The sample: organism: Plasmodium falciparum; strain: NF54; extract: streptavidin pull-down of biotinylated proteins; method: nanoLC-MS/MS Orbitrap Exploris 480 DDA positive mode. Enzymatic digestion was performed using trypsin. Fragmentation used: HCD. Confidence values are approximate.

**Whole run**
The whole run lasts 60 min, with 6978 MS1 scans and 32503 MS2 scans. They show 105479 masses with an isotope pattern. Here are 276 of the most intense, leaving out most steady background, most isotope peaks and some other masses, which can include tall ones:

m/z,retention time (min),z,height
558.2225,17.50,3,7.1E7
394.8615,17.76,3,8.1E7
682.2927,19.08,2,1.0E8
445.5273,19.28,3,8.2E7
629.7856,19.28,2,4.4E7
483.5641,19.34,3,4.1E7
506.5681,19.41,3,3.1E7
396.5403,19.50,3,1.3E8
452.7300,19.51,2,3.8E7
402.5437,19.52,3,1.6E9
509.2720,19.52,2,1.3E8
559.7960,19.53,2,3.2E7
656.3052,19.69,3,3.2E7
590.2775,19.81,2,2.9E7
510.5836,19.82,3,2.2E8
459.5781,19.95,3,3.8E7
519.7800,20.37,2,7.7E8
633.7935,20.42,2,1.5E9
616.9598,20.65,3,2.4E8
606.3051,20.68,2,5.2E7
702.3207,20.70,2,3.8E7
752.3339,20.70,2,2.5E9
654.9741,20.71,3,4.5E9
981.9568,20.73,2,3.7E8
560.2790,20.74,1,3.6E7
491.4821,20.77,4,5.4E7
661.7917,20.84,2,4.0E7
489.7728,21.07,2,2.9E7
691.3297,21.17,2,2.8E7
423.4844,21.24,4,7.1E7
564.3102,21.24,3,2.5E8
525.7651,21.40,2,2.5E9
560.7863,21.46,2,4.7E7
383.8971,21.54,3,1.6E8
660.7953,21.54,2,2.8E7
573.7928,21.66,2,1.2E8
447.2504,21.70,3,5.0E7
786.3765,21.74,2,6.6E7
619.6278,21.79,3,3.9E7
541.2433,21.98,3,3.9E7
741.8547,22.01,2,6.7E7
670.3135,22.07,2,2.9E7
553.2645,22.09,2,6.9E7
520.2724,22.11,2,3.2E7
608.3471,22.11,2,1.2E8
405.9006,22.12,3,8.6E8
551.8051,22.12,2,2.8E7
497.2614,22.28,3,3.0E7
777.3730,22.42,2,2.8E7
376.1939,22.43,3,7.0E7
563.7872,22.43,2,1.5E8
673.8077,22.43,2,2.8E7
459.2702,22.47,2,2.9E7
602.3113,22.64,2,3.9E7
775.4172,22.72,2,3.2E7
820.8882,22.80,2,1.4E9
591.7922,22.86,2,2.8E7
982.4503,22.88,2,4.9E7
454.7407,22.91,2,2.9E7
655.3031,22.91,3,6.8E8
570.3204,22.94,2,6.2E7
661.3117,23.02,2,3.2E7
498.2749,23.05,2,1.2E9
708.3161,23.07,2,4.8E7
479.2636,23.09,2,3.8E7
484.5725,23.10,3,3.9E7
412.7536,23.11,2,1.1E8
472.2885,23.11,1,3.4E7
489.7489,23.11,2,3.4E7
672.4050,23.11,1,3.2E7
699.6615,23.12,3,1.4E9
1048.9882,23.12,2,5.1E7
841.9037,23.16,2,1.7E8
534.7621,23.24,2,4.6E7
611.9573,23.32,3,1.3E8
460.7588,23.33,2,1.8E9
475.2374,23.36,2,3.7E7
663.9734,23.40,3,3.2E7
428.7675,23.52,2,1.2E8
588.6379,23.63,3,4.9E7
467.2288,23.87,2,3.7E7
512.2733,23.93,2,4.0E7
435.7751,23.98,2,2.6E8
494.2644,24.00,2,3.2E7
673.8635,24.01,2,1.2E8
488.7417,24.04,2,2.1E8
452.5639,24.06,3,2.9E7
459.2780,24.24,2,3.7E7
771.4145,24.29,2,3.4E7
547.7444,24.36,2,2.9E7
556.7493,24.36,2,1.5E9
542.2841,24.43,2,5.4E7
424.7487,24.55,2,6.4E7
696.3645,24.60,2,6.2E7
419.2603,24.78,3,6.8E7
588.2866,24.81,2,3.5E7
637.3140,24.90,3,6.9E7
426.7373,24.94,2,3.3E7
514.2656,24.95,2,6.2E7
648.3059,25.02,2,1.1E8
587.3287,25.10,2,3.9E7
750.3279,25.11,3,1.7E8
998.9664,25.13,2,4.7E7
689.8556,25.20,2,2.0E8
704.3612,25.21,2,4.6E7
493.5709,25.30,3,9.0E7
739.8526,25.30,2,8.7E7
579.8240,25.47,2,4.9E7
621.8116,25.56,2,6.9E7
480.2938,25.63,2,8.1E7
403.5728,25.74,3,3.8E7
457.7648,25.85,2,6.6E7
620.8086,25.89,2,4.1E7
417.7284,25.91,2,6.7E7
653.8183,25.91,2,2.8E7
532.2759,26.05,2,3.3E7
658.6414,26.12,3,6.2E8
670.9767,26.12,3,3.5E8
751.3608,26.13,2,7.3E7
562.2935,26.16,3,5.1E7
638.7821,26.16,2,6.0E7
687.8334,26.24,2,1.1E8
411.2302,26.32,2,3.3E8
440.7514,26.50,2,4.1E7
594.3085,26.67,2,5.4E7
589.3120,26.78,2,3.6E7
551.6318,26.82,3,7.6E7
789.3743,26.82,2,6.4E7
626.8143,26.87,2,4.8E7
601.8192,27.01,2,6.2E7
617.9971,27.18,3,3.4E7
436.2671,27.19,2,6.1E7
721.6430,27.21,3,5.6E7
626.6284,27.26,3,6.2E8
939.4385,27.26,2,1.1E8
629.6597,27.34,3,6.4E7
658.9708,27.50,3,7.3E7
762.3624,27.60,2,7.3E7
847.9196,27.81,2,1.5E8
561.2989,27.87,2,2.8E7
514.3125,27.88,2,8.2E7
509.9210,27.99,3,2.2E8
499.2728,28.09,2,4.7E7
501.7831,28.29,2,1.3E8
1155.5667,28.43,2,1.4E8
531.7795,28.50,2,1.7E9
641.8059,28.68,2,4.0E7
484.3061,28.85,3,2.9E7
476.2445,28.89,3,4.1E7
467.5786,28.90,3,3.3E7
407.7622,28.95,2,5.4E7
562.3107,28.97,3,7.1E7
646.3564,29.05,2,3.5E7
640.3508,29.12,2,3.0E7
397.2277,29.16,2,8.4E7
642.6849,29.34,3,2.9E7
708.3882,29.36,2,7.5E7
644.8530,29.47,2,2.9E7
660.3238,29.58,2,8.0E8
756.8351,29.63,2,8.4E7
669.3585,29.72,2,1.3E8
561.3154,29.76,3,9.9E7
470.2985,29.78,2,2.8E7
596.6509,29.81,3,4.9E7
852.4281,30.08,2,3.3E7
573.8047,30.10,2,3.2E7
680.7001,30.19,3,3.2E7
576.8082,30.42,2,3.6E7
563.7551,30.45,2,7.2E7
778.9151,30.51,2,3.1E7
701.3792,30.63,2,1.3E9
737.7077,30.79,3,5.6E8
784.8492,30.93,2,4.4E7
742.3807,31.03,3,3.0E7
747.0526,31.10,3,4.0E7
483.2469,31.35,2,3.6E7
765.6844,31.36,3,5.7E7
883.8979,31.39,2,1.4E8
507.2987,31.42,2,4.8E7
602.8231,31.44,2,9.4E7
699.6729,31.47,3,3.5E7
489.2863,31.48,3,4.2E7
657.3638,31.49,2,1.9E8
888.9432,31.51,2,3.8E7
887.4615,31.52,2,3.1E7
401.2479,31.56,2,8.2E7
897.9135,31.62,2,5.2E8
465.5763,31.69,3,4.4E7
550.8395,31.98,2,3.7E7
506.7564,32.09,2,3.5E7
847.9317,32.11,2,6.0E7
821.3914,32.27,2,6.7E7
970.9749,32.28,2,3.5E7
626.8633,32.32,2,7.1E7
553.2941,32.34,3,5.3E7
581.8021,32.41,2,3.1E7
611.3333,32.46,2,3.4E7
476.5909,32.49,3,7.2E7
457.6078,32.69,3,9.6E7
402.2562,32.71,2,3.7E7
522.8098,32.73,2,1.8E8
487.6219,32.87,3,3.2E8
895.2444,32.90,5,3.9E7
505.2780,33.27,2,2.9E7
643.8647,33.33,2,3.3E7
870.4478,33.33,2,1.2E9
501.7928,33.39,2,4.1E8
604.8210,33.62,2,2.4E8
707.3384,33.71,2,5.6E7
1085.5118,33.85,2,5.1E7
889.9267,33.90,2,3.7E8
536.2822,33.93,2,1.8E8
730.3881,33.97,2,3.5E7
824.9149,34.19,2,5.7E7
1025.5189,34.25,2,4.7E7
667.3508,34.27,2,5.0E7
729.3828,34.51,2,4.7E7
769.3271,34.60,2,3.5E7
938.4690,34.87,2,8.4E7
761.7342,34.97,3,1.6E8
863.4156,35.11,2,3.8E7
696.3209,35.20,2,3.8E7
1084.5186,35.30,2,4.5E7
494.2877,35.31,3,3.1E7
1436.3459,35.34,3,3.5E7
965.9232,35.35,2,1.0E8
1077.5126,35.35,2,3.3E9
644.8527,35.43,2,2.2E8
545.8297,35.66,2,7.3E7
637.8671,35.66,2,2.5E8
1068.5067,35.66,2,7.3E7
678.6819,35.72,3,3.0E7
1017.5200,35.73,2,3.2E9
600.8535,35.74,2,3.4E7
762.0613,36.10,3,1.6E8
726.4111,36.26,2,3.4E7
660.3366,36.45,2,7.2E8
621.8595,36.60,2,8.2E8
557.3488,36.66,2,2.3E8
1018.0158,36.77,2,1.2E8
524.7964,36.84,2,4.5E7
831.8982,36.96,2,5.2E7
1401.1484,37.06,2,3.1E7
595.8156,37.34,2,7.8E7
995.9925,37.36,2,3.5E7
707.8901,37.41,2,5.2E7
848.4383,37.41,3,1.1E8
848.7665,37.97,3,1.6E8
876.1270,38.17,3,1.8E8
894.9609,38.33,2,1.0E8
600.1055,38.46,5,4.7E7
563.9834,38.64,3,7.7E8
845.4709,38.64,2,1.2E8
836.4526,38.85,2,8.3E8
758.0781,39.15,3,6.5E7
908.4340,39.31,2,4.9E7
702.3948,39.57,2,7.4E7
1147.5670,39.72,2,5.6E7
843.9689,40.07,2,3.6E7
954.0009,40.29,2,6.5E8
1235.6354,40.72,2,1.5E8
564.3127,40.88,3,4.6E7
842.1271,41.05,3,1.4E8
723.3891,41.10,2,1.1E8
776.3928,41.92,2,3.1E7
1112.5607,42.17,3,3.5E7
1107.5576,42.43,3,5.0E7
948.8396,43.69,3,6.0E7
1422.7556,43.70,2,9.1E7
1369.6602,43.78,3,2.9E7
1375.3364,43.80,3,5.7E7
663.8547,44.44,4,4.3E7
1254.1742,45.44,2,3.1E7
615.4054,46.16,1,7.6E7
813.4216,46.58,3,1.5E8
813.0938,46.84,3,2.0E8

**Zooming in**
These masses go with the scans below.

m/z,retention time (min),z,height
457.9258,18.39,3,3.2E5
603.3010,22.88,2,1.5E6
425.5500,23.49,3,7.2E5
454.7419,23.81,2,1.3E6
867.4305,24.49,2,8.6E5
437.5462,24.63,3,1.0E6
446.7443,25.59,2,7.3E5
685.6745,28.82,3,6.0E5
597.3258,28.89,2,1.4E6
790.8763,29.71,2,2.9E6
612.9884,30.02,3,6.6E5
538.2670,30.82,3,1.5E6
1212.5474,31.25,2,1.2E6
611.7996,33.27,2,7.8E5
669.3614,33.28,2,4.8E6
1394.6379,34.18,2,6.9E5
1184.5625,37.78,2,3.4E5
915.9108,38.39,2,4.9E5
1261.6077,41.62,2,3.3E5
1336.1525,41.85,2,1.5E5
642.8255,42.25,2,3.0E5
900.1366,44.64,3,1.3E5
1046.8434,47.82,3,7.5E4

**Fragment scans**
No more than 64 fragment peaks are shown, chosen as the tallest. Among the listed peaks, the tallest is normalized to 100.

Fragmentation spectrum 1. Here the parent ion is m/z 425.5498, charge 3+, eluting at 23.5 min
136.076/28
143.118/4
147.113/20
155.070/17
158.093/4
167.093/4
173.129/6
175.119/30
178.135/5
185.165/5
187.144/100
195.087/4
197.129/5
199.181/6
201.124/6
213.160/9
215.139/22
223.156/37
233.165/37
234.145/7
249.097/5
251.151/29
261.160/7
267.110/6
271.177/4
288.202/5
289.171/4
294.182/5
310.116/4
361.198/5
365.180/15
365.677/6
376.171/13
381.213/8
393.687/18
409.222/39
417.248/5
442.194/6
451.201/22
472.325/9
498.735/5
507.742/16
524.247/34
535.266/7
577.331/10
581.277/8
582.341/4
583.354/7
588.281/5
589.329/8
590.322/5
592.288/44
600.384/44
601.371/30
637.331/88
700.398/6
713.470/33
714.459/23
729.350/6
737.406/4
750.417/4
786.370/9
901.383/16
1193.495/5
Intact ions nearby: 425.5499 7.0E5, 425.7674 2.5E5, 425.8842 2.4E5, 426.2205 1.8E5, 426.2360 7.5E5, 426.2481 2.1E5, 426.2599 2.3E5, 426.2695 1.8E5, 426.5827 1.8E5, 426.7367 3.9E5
Top hit: IFLDGHGSC[Carbamidomethyl]IR
Reliability: 99%
Peak identities: 158.09 y1-NH3; 175.12 y1; 233.17 a2; 261.16 b2; 271.18 y2-NH3; 288.20 y2; 310.12 int. DGH; 365.18 y6²⁺; 393.69 y7²⁺; 442.19 y8-H2O²⁺; 451.20 y8²⁺; 498.74 y9-H2O²⁺; 507.74 y9²⁺; 535.27 y4; 581.28 y10²⁺; 592.29 y5; 729.35 y6; 786.37 y7
Further peaks fit a co-eluting peptide: TLIDYAR (2+), giving 215.14 b2; 409.22 y3; 524.25 y4; 637.33 y5; 750.42 y6

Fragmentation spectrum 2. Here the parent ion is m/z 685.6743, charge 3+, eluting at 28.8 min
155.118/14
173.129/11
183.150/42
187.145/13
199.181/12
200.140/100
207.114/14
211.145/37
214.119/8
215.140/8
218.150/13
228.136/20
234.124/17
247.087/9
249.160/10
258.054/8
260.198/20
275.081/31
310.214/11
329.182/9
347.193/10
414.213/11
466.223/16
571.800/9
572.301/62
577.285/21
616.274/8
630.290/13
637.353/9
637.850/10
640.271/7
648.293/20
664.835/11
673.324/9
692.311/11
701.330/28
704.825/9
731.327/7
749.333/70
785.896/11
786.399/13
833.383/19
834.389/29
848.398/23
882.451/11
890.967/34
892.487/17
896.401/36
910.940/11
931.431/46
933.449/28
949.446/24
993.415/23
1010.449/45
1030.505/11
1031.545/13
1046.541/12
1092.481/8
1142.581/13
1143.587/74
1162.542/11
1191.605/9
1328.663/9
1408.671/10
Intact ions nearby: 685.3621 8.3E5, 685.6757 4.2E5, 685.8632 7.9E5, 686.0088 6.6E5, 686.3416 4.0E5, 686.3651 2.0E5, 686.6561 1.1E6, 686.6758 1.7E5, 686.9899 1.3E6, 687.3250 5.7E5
Top hit: NC[Carbamidomethyl]PILEHC[Carbamidomethyl]TDTNNLILK
Reliability: 90%
Peak identities: 187.15 y3²⁺; 247.09 a2; 258.05 b2-NH3; 260.20 y2; 275.08 b2; 664.84 y11²⁺; 785.90 y13²⁺; 786.40 y13²⁺ 13C; 882.45 y15-NH3²⁺; 890.97 y15²⁺; 1191.61 y10; 1328.66 y11
Further peaks fit a co-eluting peptide: LYHSEAFTVNFGDTEEAK (3+), giving 218.15 y2; 347.19 y3; 414.21 b3; 577.29 y5; 630.29 b5; 692.31 y6; 701.33 b6; 749.33 y7; 848.40 b7; 896.40 y8; 949.45 b8; 1010.45 y9

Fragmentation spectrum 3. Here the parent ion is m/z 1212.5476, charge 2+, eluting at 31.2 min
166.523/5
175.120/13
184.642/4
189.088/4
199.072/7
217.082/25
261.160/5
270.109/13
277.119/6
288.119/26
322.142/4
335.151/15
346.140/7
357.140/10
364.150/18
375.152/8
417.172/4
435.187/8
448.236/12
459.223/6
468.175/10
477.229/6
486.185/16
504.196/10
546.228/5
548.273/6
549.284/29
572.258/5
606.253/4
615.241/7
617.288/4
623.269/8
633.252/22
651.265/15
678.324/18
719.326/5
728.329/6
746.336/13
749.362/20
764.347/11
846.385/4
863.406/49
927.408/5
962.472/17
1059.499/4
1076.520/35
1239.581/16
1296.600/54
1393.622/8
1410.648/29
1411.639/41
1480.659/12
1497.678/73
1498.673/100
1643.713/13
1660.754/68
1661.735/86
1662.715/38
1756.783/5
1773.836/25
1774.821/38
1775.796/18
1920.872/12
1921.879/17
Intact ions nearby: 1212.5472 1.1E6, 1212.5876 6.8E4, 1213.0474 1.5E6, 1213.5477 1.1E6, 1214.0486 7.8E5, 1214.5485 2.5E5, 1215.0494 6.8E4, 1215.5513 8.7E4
Top hit: SEASEFLYSNGYNVNAETLC[Carbamidomethyl]R
Reliability: 99%
Peak identities: 175.12 y1; 189.09 a2; 199.07 b2-H2O; 217.08 b2; 261.16 int. FL; 270.11 b3-H2O; 277.12 int. EF; 288.12 b3; 335.15 y2; 346.14 int. SEF-H2O; 357.14 b4-H2O; 364.15 int. SEF; 375.15 b4; 435.19 int. ASEF; 448.24 y3; 486.19 b5-H2O; 504.20 b5; 549.28 y4; 623.27 a6; 633.25 b6-H2O; 651.27 b6; 678.32 y5; 746.34 b7-H2O; 749.36 y6; 764.35 b7; 846.39 y7-NH3; 863.41 y7; 927.41 b8; 962.47 y8; 1059.50 y9-NH3; 1076.52 y9; 1239.58 y10; 1296.60 y11; 1393.62 y12-NH3; 1410.65 y12; 1411.64 y12 13C; 1480.66 y13-NH3; 1497.68 y13; 1498.67 y13 13C; 1643.71 y14-NH3; 1660.75 y14; 1756.78 y15-NH3; 1773.84 y15

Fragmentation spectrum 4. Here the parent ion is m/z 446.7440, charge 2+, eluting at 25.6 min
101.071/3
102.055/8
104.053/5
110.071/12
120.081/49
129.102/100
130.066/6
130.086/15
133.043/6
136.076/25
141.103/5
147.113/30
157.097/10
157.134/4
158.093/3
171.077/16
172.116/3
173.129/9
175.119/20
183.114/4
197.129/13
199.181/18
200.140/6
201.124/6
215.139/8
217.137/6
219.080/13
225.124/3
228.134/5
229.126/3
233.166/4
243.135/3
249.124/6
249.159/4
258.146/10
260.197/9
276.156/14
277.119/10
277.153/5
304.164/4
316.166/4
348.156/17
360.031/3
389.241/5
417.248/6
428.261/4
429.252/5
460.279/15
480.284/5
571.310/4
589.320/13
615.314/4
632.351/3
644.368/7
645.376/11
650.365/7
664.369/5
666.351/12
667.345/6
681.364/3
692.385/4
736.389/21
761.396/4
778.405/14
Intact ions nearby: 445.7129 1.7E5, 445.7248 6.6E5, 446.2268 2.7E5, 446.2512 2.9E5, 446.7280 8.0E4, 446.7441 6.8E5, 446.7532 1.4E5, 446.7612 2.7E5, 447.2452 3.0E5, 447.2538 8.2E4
Top hit: GVFEAIEK
Reliability: 99%
Peak identities: 102.06 immonium E; 120.08 immonium F; 129.10 a2; 130.09 y1-NH3; 147.11 y1; 157.10 b2; 215.14 int. IE-CO; 225.12 int. IE-H2O; 243.14 int. IE; 249.12 int. FE-CO; 258.15 y2-H2O; 276.16 y2; 277.12 int. FE; 304.16 b3; 348.16 int. FEA; 389.24 y3; 460.28 y4; 571.31 y5-H2O; 589.32 y5; 736.39 y6

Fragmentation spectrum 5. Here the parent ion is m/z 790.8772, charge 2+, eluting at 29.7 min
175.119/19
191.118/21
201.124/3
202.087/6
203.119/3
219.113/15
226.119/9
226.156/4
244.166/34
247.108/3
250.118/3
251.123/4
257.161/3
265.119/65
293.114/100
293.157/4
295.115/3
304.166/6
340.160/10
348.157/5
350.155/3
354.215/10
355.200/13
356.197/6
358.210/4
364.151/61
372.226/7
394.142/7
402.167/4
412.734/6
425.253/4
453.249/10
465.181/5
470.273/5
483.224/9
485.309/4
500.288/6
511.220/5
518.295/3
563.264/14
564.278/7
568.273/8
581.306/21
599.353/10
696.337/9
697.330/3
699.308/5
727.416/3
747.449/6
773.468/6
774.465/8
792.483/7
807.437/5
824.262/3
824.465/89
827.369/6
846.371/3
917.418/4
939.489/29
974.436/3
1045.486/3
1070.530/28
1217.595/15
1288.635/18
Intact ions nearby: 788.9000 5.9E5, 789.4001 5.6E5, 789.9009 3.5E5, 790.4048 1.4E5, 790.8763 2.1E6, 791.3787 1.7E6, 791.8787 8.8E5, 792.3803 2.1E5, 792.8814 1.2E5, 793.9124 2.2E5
Top hit: YEAFMDPQNLQPK
Reliability: 99%
Peak identities: 191.12 int. AF-CO; 219.11 int. AF; 226.12 int. PQ; 226.16 y2-H2O; 244.17 y2; 265.12 a2; 293.11 b2; 340.16 int. PQN; 348.16 int. EAF; 350.16 int. AFM; 354.22 y3-H2O; 355.20 y3-NH3; 356.20 int. QNL; 364.15 b3; 372.23 y3; 394.14 int. FMD; 412.73 y7²⁺; 453.25 int. PQNL; 465.18 int. AFMD; 483.22 a4; 485.31 y4; 511.22 b4; 581.31 int. PQNLQ; 599.35 y5; 727.42 y6; 807.44 y7-NH3; 824.47 y7; 939.49 y8; 1070.53 y9; 1217.60 y10; 1288.64 y11

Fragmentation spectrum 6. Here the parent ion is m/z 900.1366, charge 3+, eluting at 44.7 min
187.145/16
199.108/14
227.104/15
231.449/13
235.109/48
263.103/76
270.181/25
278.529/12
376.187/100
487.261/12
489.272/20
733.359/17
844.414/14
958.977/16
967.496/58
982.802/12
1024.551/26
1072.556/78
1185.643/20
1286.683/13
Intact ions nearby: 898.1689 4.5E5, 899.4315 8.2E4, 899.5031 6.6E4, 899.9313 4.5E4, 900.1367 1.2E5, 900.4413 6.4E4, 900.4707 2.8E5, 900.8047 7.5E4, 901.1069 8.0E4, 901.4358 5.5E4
Top hit: DFLLYIPTFTNSTIPEIAEKEEK
Reliability: 90%
Peak identities: 199.11 int. PT; 227.10 int. PE; 235.11 a2; 263.10 b2; 376.19 b3; 489.27 b4; 958.98 y17-NH3²⁺; 967.50 y17²⁺; 1072.56 y9; 1185.64 y10; 1286.68 y11

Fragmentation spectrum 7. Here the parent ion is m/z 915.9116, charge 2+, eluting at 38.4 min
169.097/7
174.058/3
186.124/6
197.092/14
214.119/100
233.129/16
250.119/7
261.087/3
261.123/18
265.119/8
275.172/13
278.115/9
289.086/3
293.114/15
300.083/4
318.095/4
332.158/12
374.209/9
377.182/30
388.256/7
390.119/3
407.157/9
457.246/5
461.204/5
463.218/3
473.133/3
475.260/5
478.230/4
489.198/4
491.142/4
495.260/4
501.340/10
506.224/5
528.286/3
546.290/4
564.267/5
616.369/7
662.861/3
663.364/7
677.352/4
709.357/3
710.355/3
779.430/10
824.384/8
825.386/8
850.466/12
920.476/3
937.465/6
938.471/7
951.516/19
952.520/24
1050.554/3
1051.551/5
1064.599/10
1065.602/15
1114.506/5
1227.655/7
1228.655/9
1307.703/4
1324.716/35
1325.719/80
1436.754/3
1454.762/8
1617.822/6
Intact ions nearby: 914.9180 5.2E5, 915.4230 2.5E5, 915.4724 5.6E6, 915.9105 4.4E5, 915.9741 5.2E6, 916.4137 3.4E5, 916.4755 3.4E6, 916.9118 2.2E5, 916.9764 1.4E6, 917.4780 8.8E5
Top hit: [Acetyl]-MDSDLIDEEFVYGQK
Reliability: 90%
Peak identities: 174.06 b1; 261.09 a2; 275.17 y2; 289.09 b2; 473.13 b4-H2O; 478.23 y4-NH3; 491.14 b4; 495.26 y4; 1114.51 y9
Further peaks fit a co-eluting peptide: VNYEPYLTAYDLIGAK (2+), giving 214.12 b2; 377.18 b3; 388.26 y4; 501.34 y5; 506.22 b4; 616.37 y6; 779.43 y7; 850.47 y8; 951.52 y9; 1064.60 y10; 1227.66 y11; 1324.72 y12

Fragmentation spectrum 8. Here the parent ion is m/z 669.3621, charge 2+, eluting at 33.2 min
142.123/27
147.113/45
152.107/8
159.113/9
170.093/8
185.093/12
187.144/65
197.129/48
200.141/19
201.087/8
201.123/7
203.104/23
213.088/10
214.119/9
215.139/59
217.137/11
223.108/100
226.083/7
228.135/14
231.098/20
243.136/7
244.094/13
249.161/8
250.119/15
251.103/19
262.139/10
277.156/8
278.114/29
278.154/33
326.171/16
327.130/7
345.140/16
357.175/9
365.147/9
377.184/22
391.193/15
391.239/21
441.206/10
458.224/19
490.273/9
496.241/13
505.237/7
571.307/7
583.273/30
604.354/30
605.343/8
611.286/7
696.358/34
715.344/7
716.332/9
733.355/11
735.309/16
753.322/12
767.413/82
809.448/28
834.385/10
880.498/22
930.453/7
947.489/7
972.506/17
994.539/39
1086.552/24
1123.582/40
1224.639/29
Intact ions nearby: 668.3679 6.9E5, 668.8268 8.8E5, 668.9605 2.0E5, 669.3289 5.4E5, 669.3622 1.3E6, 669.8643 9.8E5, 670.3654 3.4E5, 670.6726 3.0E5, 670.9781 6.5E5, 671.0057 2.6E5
Top hit: ITENIYNVIMK
Reliability: 99%
Peak identities: 147.11 y1; 187.14 a2; 197.13 b2-H2O; 200.14 int. NI-CO; 203.10 int. TE-CO; 213.09 int. TE-H2O; 214.12 int. NV; 215.14 b2; 226.08 int. EN-H2O; 228.14 int. NI; 231.10 int. TE; 244.09 int. EN; 249.16 int. IY-CO; 250.12 int. YN-CO; 277.16 int. IY; 278.11 int. YN; 278.15 y2; 326.17 b3-H2O; 327.13 int. TEN-H2O; 345.14 int. TEN; 357.18 int. ENI; 377.18 int. YNV; 391.24 y3; 441.21 b4-NH3; 458.22 b4; 571.31 b5; 604.35 y5; 767.41 y6; 880.50 y7; 930.45 b8-NH3; 947.49 b8; 994.54 y8; 1123.58 y9; 1224.64 y10
Further peaks fit a co-eluting peptide: SYNYLLSSFDK (2+), giving 251.10 b2; 262.14 y2; 365.15 b3; 496.24 y4; 583.27 y5; 696.36 y6; 809.45 y7; 972.51 y8; 1086.55 y9

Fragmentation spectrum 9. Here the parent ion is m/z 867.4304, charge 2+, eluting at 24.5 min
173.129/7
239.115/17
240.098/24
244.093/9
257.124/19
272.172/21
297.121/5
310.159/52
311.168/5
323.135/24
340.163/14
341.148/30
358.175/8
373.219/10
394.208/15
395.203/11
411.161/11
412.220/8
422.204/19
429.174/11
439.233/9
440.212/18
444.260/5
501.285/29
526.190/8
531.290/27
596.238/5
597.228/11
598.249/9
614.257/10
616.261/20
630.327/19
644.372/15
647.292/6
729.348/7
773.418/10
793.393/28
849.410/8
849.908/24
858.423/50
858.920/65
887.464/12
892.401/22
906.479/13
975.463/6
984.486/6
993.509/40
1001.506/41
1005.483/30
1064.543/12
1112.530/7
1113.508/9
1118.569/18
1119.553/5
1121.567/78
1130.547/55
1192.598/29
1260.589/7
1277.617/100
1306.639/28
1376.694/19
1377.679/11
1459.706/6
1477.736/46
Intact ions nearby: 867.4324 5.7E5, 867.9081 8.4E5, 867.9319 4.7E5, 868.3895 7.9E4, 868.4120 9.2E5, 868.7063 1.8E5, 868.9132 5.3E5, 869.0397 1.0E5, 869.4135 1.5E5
Top hit: QQTVFENNEISATPR
Reliability: 99%
Peak identities: 239.12 b2-H2O; 240.10 b2-NH3; 244.09 int. EN; 257.12 b2; 272.17 y2; 340.16 b3-H2O; 341.15 b3-NH3; 358.18 b3; 373.22 y3; 439.23 b4-H2O; 440.21 b4-NH3; 444.26 y4; 531.29 y5; 644.37 y6; 773.42 y7; 858.42 prec-H2O²⁺; 858.92 prec-NH3²⁺; 887.46 y8; 984.49 y9-NH3; 1001.51 y9; 1112.53 y10-H2O; 1113.51 y10-NH3; 1130.55 y10; 1260.59 y11-NH3; 1277.62 y11; 1376.69 y12; 1459.71 y13-H2O; 1477.74 y13

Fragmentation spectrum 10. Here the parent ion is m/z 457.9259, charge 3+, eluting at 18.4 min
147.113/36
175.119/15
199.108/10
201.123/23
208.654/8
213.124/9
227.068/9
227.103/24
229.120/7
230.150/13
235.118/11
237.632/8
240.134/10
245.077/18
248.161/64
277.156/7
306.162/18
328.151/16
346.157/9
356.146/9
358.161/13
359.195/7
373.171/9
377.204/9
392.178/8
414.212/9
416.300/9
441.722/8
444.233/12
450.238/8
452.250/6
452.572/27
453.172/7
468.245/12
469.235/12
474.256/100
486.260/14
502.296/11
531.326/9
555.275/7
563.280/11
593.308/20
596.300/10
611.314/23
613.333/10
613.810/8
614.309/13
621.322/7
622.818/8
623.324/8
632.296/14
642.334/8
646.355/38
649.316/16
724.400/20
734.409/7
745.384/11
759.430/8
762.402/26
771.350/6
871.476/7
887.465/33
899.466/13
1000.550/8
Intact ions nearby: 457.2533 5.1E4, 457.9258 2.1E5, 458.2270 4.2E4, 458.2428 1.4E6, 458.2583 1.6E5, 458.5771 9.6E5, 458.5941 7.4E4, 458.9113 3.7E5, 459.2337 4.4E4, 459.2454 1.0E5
Top hit: KLENQIDDLKR
Reliability: 90%
Peak identities: 175.12 y1; 208.65 y3²⁺; 416.30 y3; 452.25 prec-NH3³⁺; 468.25 b4-NH3; 531.33 y4; 613.33 b5; 646.36 y5
Further peaks fit a co-eluting peptide: KEDIYIHPETK (3+), giving 147.11 y1; 248.16 y2; 373.17 b3; 377.20 y3; 474.26 y4; 486.26 b4; 611.31 y5; 724.40 y6; 762.40 b6; 887.47 y7; 899.47 b7; 1000.55 y8

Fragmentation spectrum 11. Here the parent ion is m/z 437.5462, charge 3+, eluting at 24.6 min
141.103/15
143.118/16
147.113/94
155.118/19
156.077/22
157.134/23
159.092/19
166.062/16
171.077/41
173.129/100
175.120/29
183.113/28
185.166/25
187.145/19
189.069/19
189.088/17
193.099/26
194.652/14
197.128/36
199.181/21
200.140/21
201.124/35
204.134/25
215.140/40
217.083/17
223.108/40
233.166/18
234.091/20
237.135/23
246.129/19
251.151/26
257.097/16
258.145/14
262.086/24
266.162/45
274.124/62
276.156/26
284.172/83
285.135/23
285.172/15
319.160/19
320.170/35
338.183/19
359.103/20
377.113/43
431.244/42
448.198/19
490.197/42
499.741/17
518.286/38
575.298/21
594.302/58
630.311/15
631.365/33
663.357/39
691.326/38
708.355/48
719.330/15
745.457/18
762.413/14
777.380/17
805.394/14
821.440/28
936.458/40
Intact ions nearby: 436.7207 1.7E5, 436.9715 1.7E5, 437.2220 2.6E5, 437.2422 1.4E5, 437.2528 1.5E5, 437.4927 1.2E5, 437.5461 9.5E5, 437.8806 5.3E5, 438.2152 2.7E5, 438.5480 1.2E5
Top hit: LC[Carbamidomethyl]TDINYFHK
Reliability: 99%
Peak identities: 147.11 y1; 246.13 a2; 266.16 y2-H2O; 274.12 b2; 284.17 y2; 359.10 int. C[Carbamidomethyl]TD-H2O; 377.11 int. C[Carbamidomethyl]TD; 431.24 y3; 448.20 int. YFH; 490.20 b4; 594.30 y4; 691.33 y5-NH3; 708.36 y5; 821.44 y6; 936.46 y7

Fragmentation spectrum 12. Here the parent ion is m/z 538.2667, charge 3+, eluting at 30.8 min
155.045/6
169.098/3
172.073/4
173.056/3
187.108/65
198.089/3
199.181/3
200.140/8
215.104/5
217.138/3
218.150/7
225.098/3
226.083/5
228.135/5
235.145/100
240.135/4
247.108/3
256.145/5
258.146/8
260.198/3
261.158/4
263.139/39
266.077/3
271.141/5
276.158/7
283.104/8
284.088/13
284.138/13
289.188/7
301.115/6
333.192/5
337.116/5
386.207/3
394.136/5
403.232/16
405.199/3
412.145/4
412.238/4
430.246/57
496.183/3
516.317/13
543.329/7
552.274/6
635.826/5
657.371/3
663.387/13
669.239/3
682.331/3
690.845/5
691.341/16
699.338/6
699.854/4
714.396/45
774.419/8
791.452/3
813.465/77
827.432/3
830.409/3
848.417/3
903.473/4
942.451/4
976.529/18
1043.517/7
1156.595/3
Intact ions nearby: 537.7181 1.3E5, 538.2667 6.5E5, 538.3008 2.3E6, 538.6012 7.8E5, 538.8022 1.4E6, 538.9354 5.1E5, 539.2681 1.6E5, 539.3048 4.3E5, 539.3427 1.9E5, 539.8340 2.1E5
Top hit: DVQNLTDKFFEEK
Reliability: 99%
Peak identities: 187.11 a2; 215.10 b2; 258.15 y2-H2O; 276.16 y2; 405.20 y3; 552.27 y4; 635.83 y10²⁺; 690.85 y11-H2O²⁺; 691.34 y11-NH3²⁺; 699.34 y5; 699.85 y11²⁺; 827.43 y6; 942.45 y7; 1043.52 y8; 1156.60 y9

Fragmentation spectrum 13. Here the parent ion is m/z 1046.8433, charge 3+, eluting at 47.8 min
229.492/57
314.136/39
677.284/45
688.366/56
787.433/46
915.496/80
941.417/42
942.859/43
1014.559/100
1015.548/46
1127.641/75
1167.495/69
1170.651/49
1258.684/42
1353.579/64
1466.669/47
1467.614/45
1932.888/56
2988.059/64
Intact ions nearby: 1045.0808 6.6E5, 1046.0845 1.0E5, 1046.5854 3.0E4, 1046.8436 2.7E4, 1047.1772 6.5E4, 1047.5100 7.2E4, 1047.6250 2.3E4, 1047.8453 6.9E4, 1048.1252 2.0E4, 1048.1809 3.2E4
Top hit: HSNLIDENDEWIAEDVMLVQVGDILDR
Reliability: 90%
Peak identities: 677.28 b11²⁺; 688.37 y6; 787.43 y7; 915.50 y8; 1014.56 y9; 1127.64 y10; 1167.50 b10; 1258.68 y11; 1353.58 b11; 1466.67 b12

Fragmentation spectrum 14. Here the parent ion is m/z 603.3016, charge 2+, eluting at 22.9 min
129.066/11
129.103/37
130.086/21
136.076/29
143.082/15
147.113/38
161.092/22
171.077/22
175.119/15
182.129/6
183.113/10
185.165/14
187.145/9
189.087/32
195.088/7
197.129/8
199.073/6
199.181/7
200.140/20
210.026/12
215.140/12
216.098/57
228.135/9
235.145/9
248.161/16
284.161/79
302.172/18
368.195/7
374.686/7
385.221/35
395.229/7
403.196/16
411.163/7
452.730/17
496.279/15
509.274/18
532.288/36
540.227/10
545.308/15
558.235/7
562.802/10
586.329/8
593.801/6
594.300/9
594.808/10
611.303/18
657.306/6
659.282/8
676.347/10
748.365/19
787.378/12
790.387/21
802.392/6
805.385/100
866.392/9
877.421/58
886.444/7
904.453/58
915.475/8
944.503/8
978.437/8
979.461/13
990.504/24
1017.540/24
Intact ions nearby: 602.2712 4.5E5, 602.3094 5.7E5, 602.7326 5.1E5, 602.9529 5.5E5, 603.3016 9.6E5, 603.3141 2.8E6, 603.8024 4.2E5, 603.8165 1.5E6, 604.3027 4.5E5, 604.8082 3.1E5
Top hit: TNISNMGEIAR
Reliability: 99%
Peak identities: 175.12 y1; 199.07 b2-NH3; 216.10 b2; 545.31 y5; 594.30 prec-H2O²⁺; 676.35 y6; 790.39 y7; 877.42 y8; 990.50 y9

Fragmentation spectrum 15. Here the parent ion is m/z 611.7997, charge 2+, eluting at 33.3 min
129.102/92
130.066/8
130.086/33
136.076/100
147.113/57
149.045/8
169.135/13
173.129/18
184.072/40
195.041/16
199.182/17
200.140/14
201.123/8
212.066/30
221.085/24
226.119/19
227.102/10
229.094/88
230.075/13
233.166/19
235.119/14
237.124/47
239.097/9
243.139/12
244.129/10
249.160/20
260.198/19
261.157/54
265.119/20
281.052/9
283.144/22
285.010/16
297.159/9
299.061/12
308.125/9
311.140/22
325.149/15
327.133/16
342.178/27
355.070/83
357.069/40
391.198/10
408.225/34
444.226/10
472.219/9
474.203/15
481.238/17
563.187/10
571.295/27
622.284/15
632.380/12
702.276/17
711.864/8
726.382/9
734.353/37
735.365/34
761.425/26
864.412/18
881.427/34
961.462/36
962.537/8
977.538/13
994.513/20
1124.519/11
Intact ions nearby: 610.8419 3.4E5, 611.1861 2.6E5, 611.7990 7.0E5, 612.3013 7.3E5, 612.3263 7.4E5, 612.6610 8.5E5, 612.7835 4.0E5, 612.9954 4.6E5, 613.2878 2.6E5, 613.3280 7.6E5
Top hit: NNLFYYFNK
Reliability: 99%
Peak identities: 129.10 y1-H2O; 130.09 y1-NH3; 136.08 immonium Y; 147.11 y1; 212.07 b2-NH3; 229.09 b2; 244.13 y2-NH3; 261.16 y2; 325.15 b3-NH3; 342.18 b3; 391.20 y3-NH3; 408.23 y3; 472.22 b4-NH3; 474.20 int. FYY; 571.30 y4; 734.35 y5; 881.43 y6; 994.51 y7

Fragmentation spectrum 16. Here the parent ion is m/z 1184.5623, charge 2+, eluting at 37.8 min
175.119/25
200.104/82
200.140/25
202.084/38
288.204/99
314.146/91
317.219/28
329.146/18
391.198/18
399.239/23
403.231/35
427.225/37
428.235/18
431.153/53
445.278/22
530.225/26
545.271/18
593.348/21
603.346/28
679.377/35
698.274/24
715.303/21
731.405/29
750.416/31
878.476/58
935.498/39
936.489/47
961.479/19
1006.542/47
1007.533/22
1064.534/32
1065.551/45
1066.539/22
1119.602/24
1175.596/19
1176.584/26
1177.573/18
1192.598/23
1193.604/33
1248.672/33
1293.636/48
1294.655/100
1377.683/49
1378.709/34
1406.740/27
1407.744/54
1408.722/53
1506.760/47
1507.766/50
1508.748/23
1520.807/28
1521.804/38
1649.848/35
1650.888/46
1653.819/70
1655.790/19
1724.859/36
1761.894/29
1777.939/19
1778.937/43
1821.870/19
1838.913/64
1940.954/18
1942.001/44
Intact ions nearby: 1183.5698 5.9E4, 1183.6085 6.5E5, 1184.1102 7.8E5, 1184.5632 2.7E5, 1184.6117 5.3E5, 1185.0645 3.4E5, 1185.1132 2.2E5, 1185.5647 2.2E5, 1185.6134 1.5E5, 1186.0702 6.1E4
Top hit: NSNDVNAFEEELQFQTVDLR
Reliability: 99%
Peak identities: 175.12 y1; 202.08 b2; 288.20 y2; 329.15 int. NDV; 403.23 y3; 431.15 b4; 530.23 b5; 603.35 y5; 698.27 b7-NH3; 715.30 b7; 731.41 y6; 878.48 y7; 1006.54 y8; 1119.60 y9; 1248.67 y10; 1377.68 y11; 1506.76 y12; 1507.77 y12 13C; 1653.82 y13; 1724.86 y14; 1821.87 y15-NH3; 1838.91 y15
Further peaks fit a co-eluting peptide: AQNLYQELLTQEGQASFQGLK (2+), giving 200.10 b2; 314.15 b3; 317.22 y3; 445.28 y4; 679.38 y6; 750.42 y7; 935.50 y9; 1064.53 y10; 1192.60 y11; 1406.74 y13

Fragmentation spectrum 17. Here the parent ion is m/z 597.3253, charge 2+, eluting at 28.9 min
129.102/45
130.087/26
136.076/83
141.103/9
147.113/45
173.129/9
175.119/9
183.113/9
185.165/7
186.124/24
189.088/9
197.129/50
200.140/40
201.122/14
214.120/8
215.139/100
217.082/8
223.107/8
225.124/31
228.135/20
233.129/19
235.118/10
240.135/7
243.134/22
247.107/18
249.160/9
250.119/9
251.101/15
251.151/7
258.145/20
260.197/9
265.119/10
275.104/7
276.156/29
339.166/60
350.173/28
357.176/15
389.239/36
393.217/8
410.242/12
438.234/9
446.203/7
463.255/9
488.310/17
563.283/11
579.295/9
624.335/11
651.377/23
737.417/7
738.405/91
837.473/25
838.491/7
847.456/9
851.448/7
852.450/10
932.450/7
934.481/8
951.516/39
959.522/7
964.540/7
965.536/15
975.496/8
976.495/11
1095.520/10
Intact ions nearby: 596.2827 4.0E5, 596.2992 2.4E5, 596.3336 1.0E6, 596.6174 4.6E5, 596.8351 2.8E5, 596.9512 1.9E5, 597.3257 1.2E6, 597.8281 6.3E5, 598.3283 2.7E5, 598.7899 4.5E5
Top hit: ELNVSYVIEK
Reliability: 99%
Peak identities: 129.10 y1-H2O; 130.09 y1-NH3; 136.08 immonium Y; 147.11 y1; 186.12 int. NV-CO; 200.14 int. LN-CO; 214.12 int. NV; 215.14 a2; 223.11 int. SY-CO; 225.12 b2-H2O; 228.14 int. LN; 243.13 b2; 251.10 int. SY; 258.15 y2-H2O; 276.16 y2; 339.17 b3-H2O; 350.17 int. VSY; 357.18 b3; 389.24 y3; 438.23 b4-H2O; 463.26 int. SYVI; 488.31 y4; 651.38 y5; 738.41 y6; 837.47 y7; 951.52 y8

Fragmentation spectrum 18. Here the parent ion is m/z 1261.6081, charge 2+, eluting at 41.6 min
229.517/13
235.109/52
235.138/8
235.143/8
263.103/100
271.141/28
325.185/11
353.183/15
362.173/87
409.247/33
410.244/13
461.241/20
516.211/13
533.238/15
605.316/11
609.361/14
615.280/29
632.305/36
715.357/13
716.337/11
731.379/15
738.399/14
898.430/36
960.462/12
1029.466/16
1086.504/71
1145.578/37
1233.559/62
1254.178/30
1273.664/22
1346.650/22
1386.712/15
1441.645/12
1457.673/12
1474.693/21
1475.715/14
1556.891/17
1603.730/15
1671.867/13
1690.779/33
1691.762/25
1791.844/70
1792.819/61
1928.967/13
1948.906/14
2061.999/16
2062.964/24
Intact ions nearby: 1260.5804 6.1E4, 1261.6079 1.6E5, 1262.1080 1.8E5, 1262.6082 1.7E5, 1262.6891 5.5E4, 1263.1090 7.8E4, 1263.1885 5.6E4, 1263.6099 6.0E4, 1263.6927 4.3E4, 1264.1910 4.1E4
Top hit: DFVVNGVTSEQLFGMC[Carbamidomethyl]ESLYVK
Reliability: 99%
Peak identities: 235.11 a2; 263.10 b2; 271.14 int. VNG; 362.17 b3; 409.25 y3; 461.24 b4; 609.36 y5; 615.28 b6-NH3; 632.31 b6; 731.38 b7; 738.40 y6; 898.43 y7; 1029.47 y8; 1086.50 y9; 1233.56 y10; 1346.65 y11; 1457.67 y12-NH3; 1474.69 y12; 1475.72 b14-H2O; 1603.73 y13; 1690.78 y14; 1791.84 y15; 2062.00 y18

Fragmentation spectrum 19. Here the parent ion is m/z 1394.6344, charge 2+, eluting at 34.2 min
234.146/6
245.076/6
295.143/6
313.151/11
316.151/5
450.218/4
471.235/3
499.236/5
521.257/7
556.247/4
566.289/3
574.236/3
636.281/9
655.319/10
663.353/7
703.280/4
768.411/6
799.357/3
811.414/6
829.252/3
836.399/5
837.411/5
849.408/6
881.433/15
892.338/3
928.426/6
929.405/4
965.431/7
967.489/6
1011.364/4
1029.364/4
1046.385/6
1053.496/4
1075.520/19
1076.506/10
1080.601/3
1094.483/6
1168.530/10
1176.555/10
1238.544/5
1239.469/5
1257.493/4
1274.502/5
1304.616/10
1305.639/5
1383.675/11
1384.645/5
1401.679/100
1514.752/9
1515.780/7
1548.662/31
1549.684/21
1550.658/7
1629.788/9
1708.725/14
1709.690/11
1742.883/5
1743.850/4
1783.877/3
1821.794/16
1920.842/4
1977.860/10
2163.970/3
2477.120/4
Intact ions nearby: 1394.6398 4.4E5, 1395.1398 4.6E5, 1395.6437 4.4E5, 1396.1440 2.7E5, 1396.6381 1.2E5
Top hit: ALQPSQWGVLC[Carbamidomethyl]PC[Carbamidomethyl]DTPEGESC[Carbamidomethyl]GLVK
Reliability: 90%
Peak identities: 295.14 int. QPS-H2O; 313.15 int. QPS; 471.24 int. QWGV; 655.32 int. PSQWGV; 663.35 y6; 811.41 b7; 849.41 y8; 967.49 b9; 1075.52 y10; 1080.60 b10; 1176.56 y11; 1238.54 y22²⁺; 1548.66 y14; 1708.73 y15; 1821.79 y16; 1920.84 y17; 1977.86 y18; 2163.97 y19

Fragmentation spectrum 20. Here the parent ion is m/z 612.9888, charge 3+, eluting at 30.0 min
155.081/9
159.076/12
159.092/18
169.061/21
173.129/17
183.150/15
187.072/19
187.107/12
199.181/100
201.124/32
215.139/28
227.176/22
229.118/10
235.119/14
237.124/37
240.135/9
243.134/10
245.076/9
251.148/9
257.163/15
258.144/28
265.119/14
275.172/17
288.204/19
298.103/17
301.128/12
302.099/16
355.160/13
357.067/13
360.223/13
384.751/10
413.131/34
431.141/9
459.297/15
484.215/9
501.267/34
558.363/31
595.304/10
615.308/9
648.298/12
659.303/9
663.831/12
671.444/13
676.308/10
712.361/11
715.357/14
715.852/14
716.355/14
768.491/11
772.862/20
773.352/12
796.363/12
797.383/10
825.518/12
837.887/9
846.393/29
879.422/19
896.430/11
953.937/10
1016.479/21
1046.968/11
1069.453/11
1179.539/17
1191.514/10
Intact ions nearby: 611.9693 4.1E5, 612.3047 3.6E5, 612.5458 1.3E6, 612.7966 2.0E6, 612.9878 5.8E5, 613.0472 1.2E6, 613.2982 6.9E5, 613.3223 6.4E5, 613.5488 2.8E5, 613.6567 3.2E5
Top hit: WGIHGNMSEGPIVVAAAK
Reliability: 90%
Peak identities: 159.09 immonium W; 201.12 y2-NH3; 360.22 y4; 384.75 y8²⁺; 459.30 y5; 558.36 y6; 663.83 y14-NH3²⁺; 671.44 y7; 768.49 y8; 796.36 b7; 825.52 y9; 1069.45 b10
Further peaks fit a co-eluting peptide: IIEGEDVFDLHYHYTNPEQK (4+), giving 227.18 b2; 275.17 y2; 501.27 y4; 615.31 y5; 716.36 y6; 879.42 y7; 1016.48 y8; 1179.54 y9

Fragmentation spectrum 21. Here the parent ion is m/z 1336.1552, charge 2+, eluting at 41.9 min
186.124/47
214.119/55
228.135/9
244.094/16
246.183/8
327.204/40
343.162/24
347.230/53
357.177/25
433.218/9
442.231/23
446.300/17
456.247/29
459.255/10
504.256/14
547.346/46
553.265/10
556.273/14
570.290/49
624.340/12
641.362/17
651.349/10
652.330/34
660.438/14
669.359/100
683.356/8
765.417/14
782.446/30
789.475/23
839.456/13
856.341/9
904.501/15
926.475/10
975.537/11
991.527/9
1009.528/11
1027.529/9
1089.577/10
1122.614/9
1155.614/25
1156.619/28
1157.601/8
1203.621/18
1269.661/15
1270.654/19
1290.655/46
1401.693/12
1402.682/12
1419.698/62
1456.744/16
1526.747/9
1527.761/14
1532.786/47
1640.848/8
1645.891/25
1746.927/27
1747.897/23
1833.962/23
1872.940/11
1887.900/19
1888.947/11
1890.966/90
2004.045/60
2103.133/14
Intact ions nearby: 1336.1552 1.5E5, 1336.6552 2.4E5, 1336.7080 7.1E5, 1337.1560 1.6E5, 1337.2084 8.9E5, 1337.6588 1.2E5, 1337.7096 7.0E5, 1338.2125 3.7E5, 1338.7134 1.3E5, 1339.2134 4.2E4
Top hit: NIDTNNISC[Carbamidomethyl]LAWNPINDIVASGNR
Reliability: 90%
Peak identities: 228.14 b2; 343.16 b3; 433.22 y4; 504.26 y5; 1155.61 y11; 1156.62 y11 13C; 1269.66 y12; 1270.65 y12 13C; 1526.75 y14; 1527.76 y14 13C
Further peaks fit a co-eluting peptide: NVIDQVIGSTLIESNNADEITVTVK (2+), giving 214.12 b2; 246.18 y2; 327.20 b3; 347.23 y3; 442.23 b4; 446.30 y4; 547.35 y5; 570.29 b5; 669.36 b6; 782.45 b7; 789.48 y7; 904.50 y8; 975.54 y9; 1089.58 y10; 1203.62 y11; 1290.66 y12; 1419.70 y13; 1532.79 y14; 1746.93 y16; 1890.97 y18; 2004.05 y19; 2103.13 y20

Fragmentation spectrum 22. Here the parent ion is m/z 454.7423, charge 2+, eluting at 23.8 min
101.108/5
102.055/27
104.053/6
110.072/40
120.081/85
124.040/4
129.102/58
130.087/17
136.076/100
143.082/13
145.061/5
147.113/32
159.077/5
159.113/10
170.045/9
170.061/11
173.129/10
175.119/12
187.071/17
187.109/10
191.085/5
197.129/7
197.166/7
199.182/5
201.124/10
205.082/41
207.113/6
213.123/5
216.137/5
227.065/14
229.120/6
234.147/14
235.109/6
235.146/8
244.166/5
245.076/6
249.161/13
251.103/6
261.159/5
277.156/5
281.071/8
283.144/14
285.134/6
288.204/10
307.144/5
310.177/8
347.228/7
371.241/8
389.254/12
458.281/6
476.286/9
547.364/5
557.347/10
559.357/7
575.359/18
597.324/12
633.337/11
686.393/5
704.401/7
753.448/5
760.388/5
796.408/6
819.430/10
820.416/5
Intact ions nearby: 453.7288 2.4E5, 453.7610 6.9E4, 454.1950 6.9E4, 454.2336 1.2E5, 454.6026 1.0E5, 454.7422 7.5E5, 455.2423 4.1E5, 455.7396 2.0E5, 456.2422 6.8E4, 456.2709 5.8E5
Top hit: KFISVEDA
Reliability: 99%
Peak identities: 101.11 a1; 102.06 immonium E; 120.08 immonium F; 187.07 y2-H2O; 205.08 y2; 371.24 b3-H2O; 389.25 b3; 458.28 b4-H2O; 476.29 b4; 547.36 a5; 557.35 b5-H2O; 575.36 b5; 686.39 b6-H2O; 704.40 b6; 819.43 b7

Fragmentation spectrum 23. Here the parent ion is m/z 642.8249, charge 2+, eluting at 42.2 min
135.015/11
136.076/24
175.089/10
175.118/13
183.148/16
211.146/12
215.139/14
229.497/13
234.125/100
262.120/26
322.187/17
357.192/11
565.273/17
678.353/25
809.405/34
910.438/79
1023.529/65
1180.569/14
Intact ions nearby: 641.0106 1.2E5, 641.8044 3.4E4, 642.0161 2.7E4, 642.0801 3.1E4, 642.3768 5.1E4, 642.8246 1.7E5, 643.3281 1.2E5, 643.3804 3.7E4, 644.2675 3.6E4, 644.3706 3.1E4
Top hit: NFLTMLNEFR
Reliability: 99%
Peak identities: 175.12 y1; 215.14 int. LT; 234.13 a2; 262.12 b2; 322.19 y2; 357.19 b3-H2O; 565.27 y4; 678.35 y5; 809.41 y6; 910.44 y7; 1023.53 y8

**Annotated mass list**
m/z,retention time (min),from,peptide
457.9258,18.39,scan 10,KLENQIDDLKR
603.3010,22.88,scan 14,TNISNMGEIAR
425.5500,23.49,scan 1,IFLDGHGSC[Carbamidomethyl]IR
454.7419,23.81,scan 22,KFISVEDA
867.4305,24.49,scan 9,QQTVFENNEISATPR
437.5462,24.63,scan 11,LC[Carbamidomethyl]TDINYFHK
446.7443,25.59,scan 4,GVFEAIEK
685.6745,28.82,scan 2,NC[Carbamidomethyl]PILEHC[Carbamidomethyl]TDTNNLILK
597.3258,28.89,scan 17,ELNVSYVIEK
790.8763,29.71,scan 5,YEAFMDPQNLQPK
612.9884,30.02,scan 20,WGIHGNMSEGPIVVAAAK
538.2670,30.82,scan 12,DVQNLTDKFFEEK
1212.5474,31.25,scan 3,SEASEFLYSNGYNVNAETLC[Carbamidomethyl]R
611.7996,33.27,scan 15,NNLFYYFNK
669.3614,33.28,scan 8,ITENIYNVIMK
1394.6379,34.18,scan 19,ALQPSQWGVLC[Carbamidomethyl]PC[Carbamidomethyl]DTPEGESC[Carbamidomethyl]GLVK
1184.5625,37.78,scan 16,NSNDVNAFEEELQFQTVDLR
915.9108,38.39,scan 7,[Acetyl]-MDSDLIDEEFVYGQK
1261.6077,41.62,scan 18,DFVVNGVTSEQLFGMC[Carbamidomethyl]ESLYVK
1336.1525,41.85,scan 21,NIDTNNISC[Carbamidomethyl]LAWNPINDIVASGNR
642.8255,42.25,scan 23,NFLTMLNEFR
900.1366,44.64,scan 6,DFLLYIPTFTNSTIPEIAEKEEK
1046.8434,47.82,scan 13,HSNLIDENDEWIAEDVMLVQVGDILDR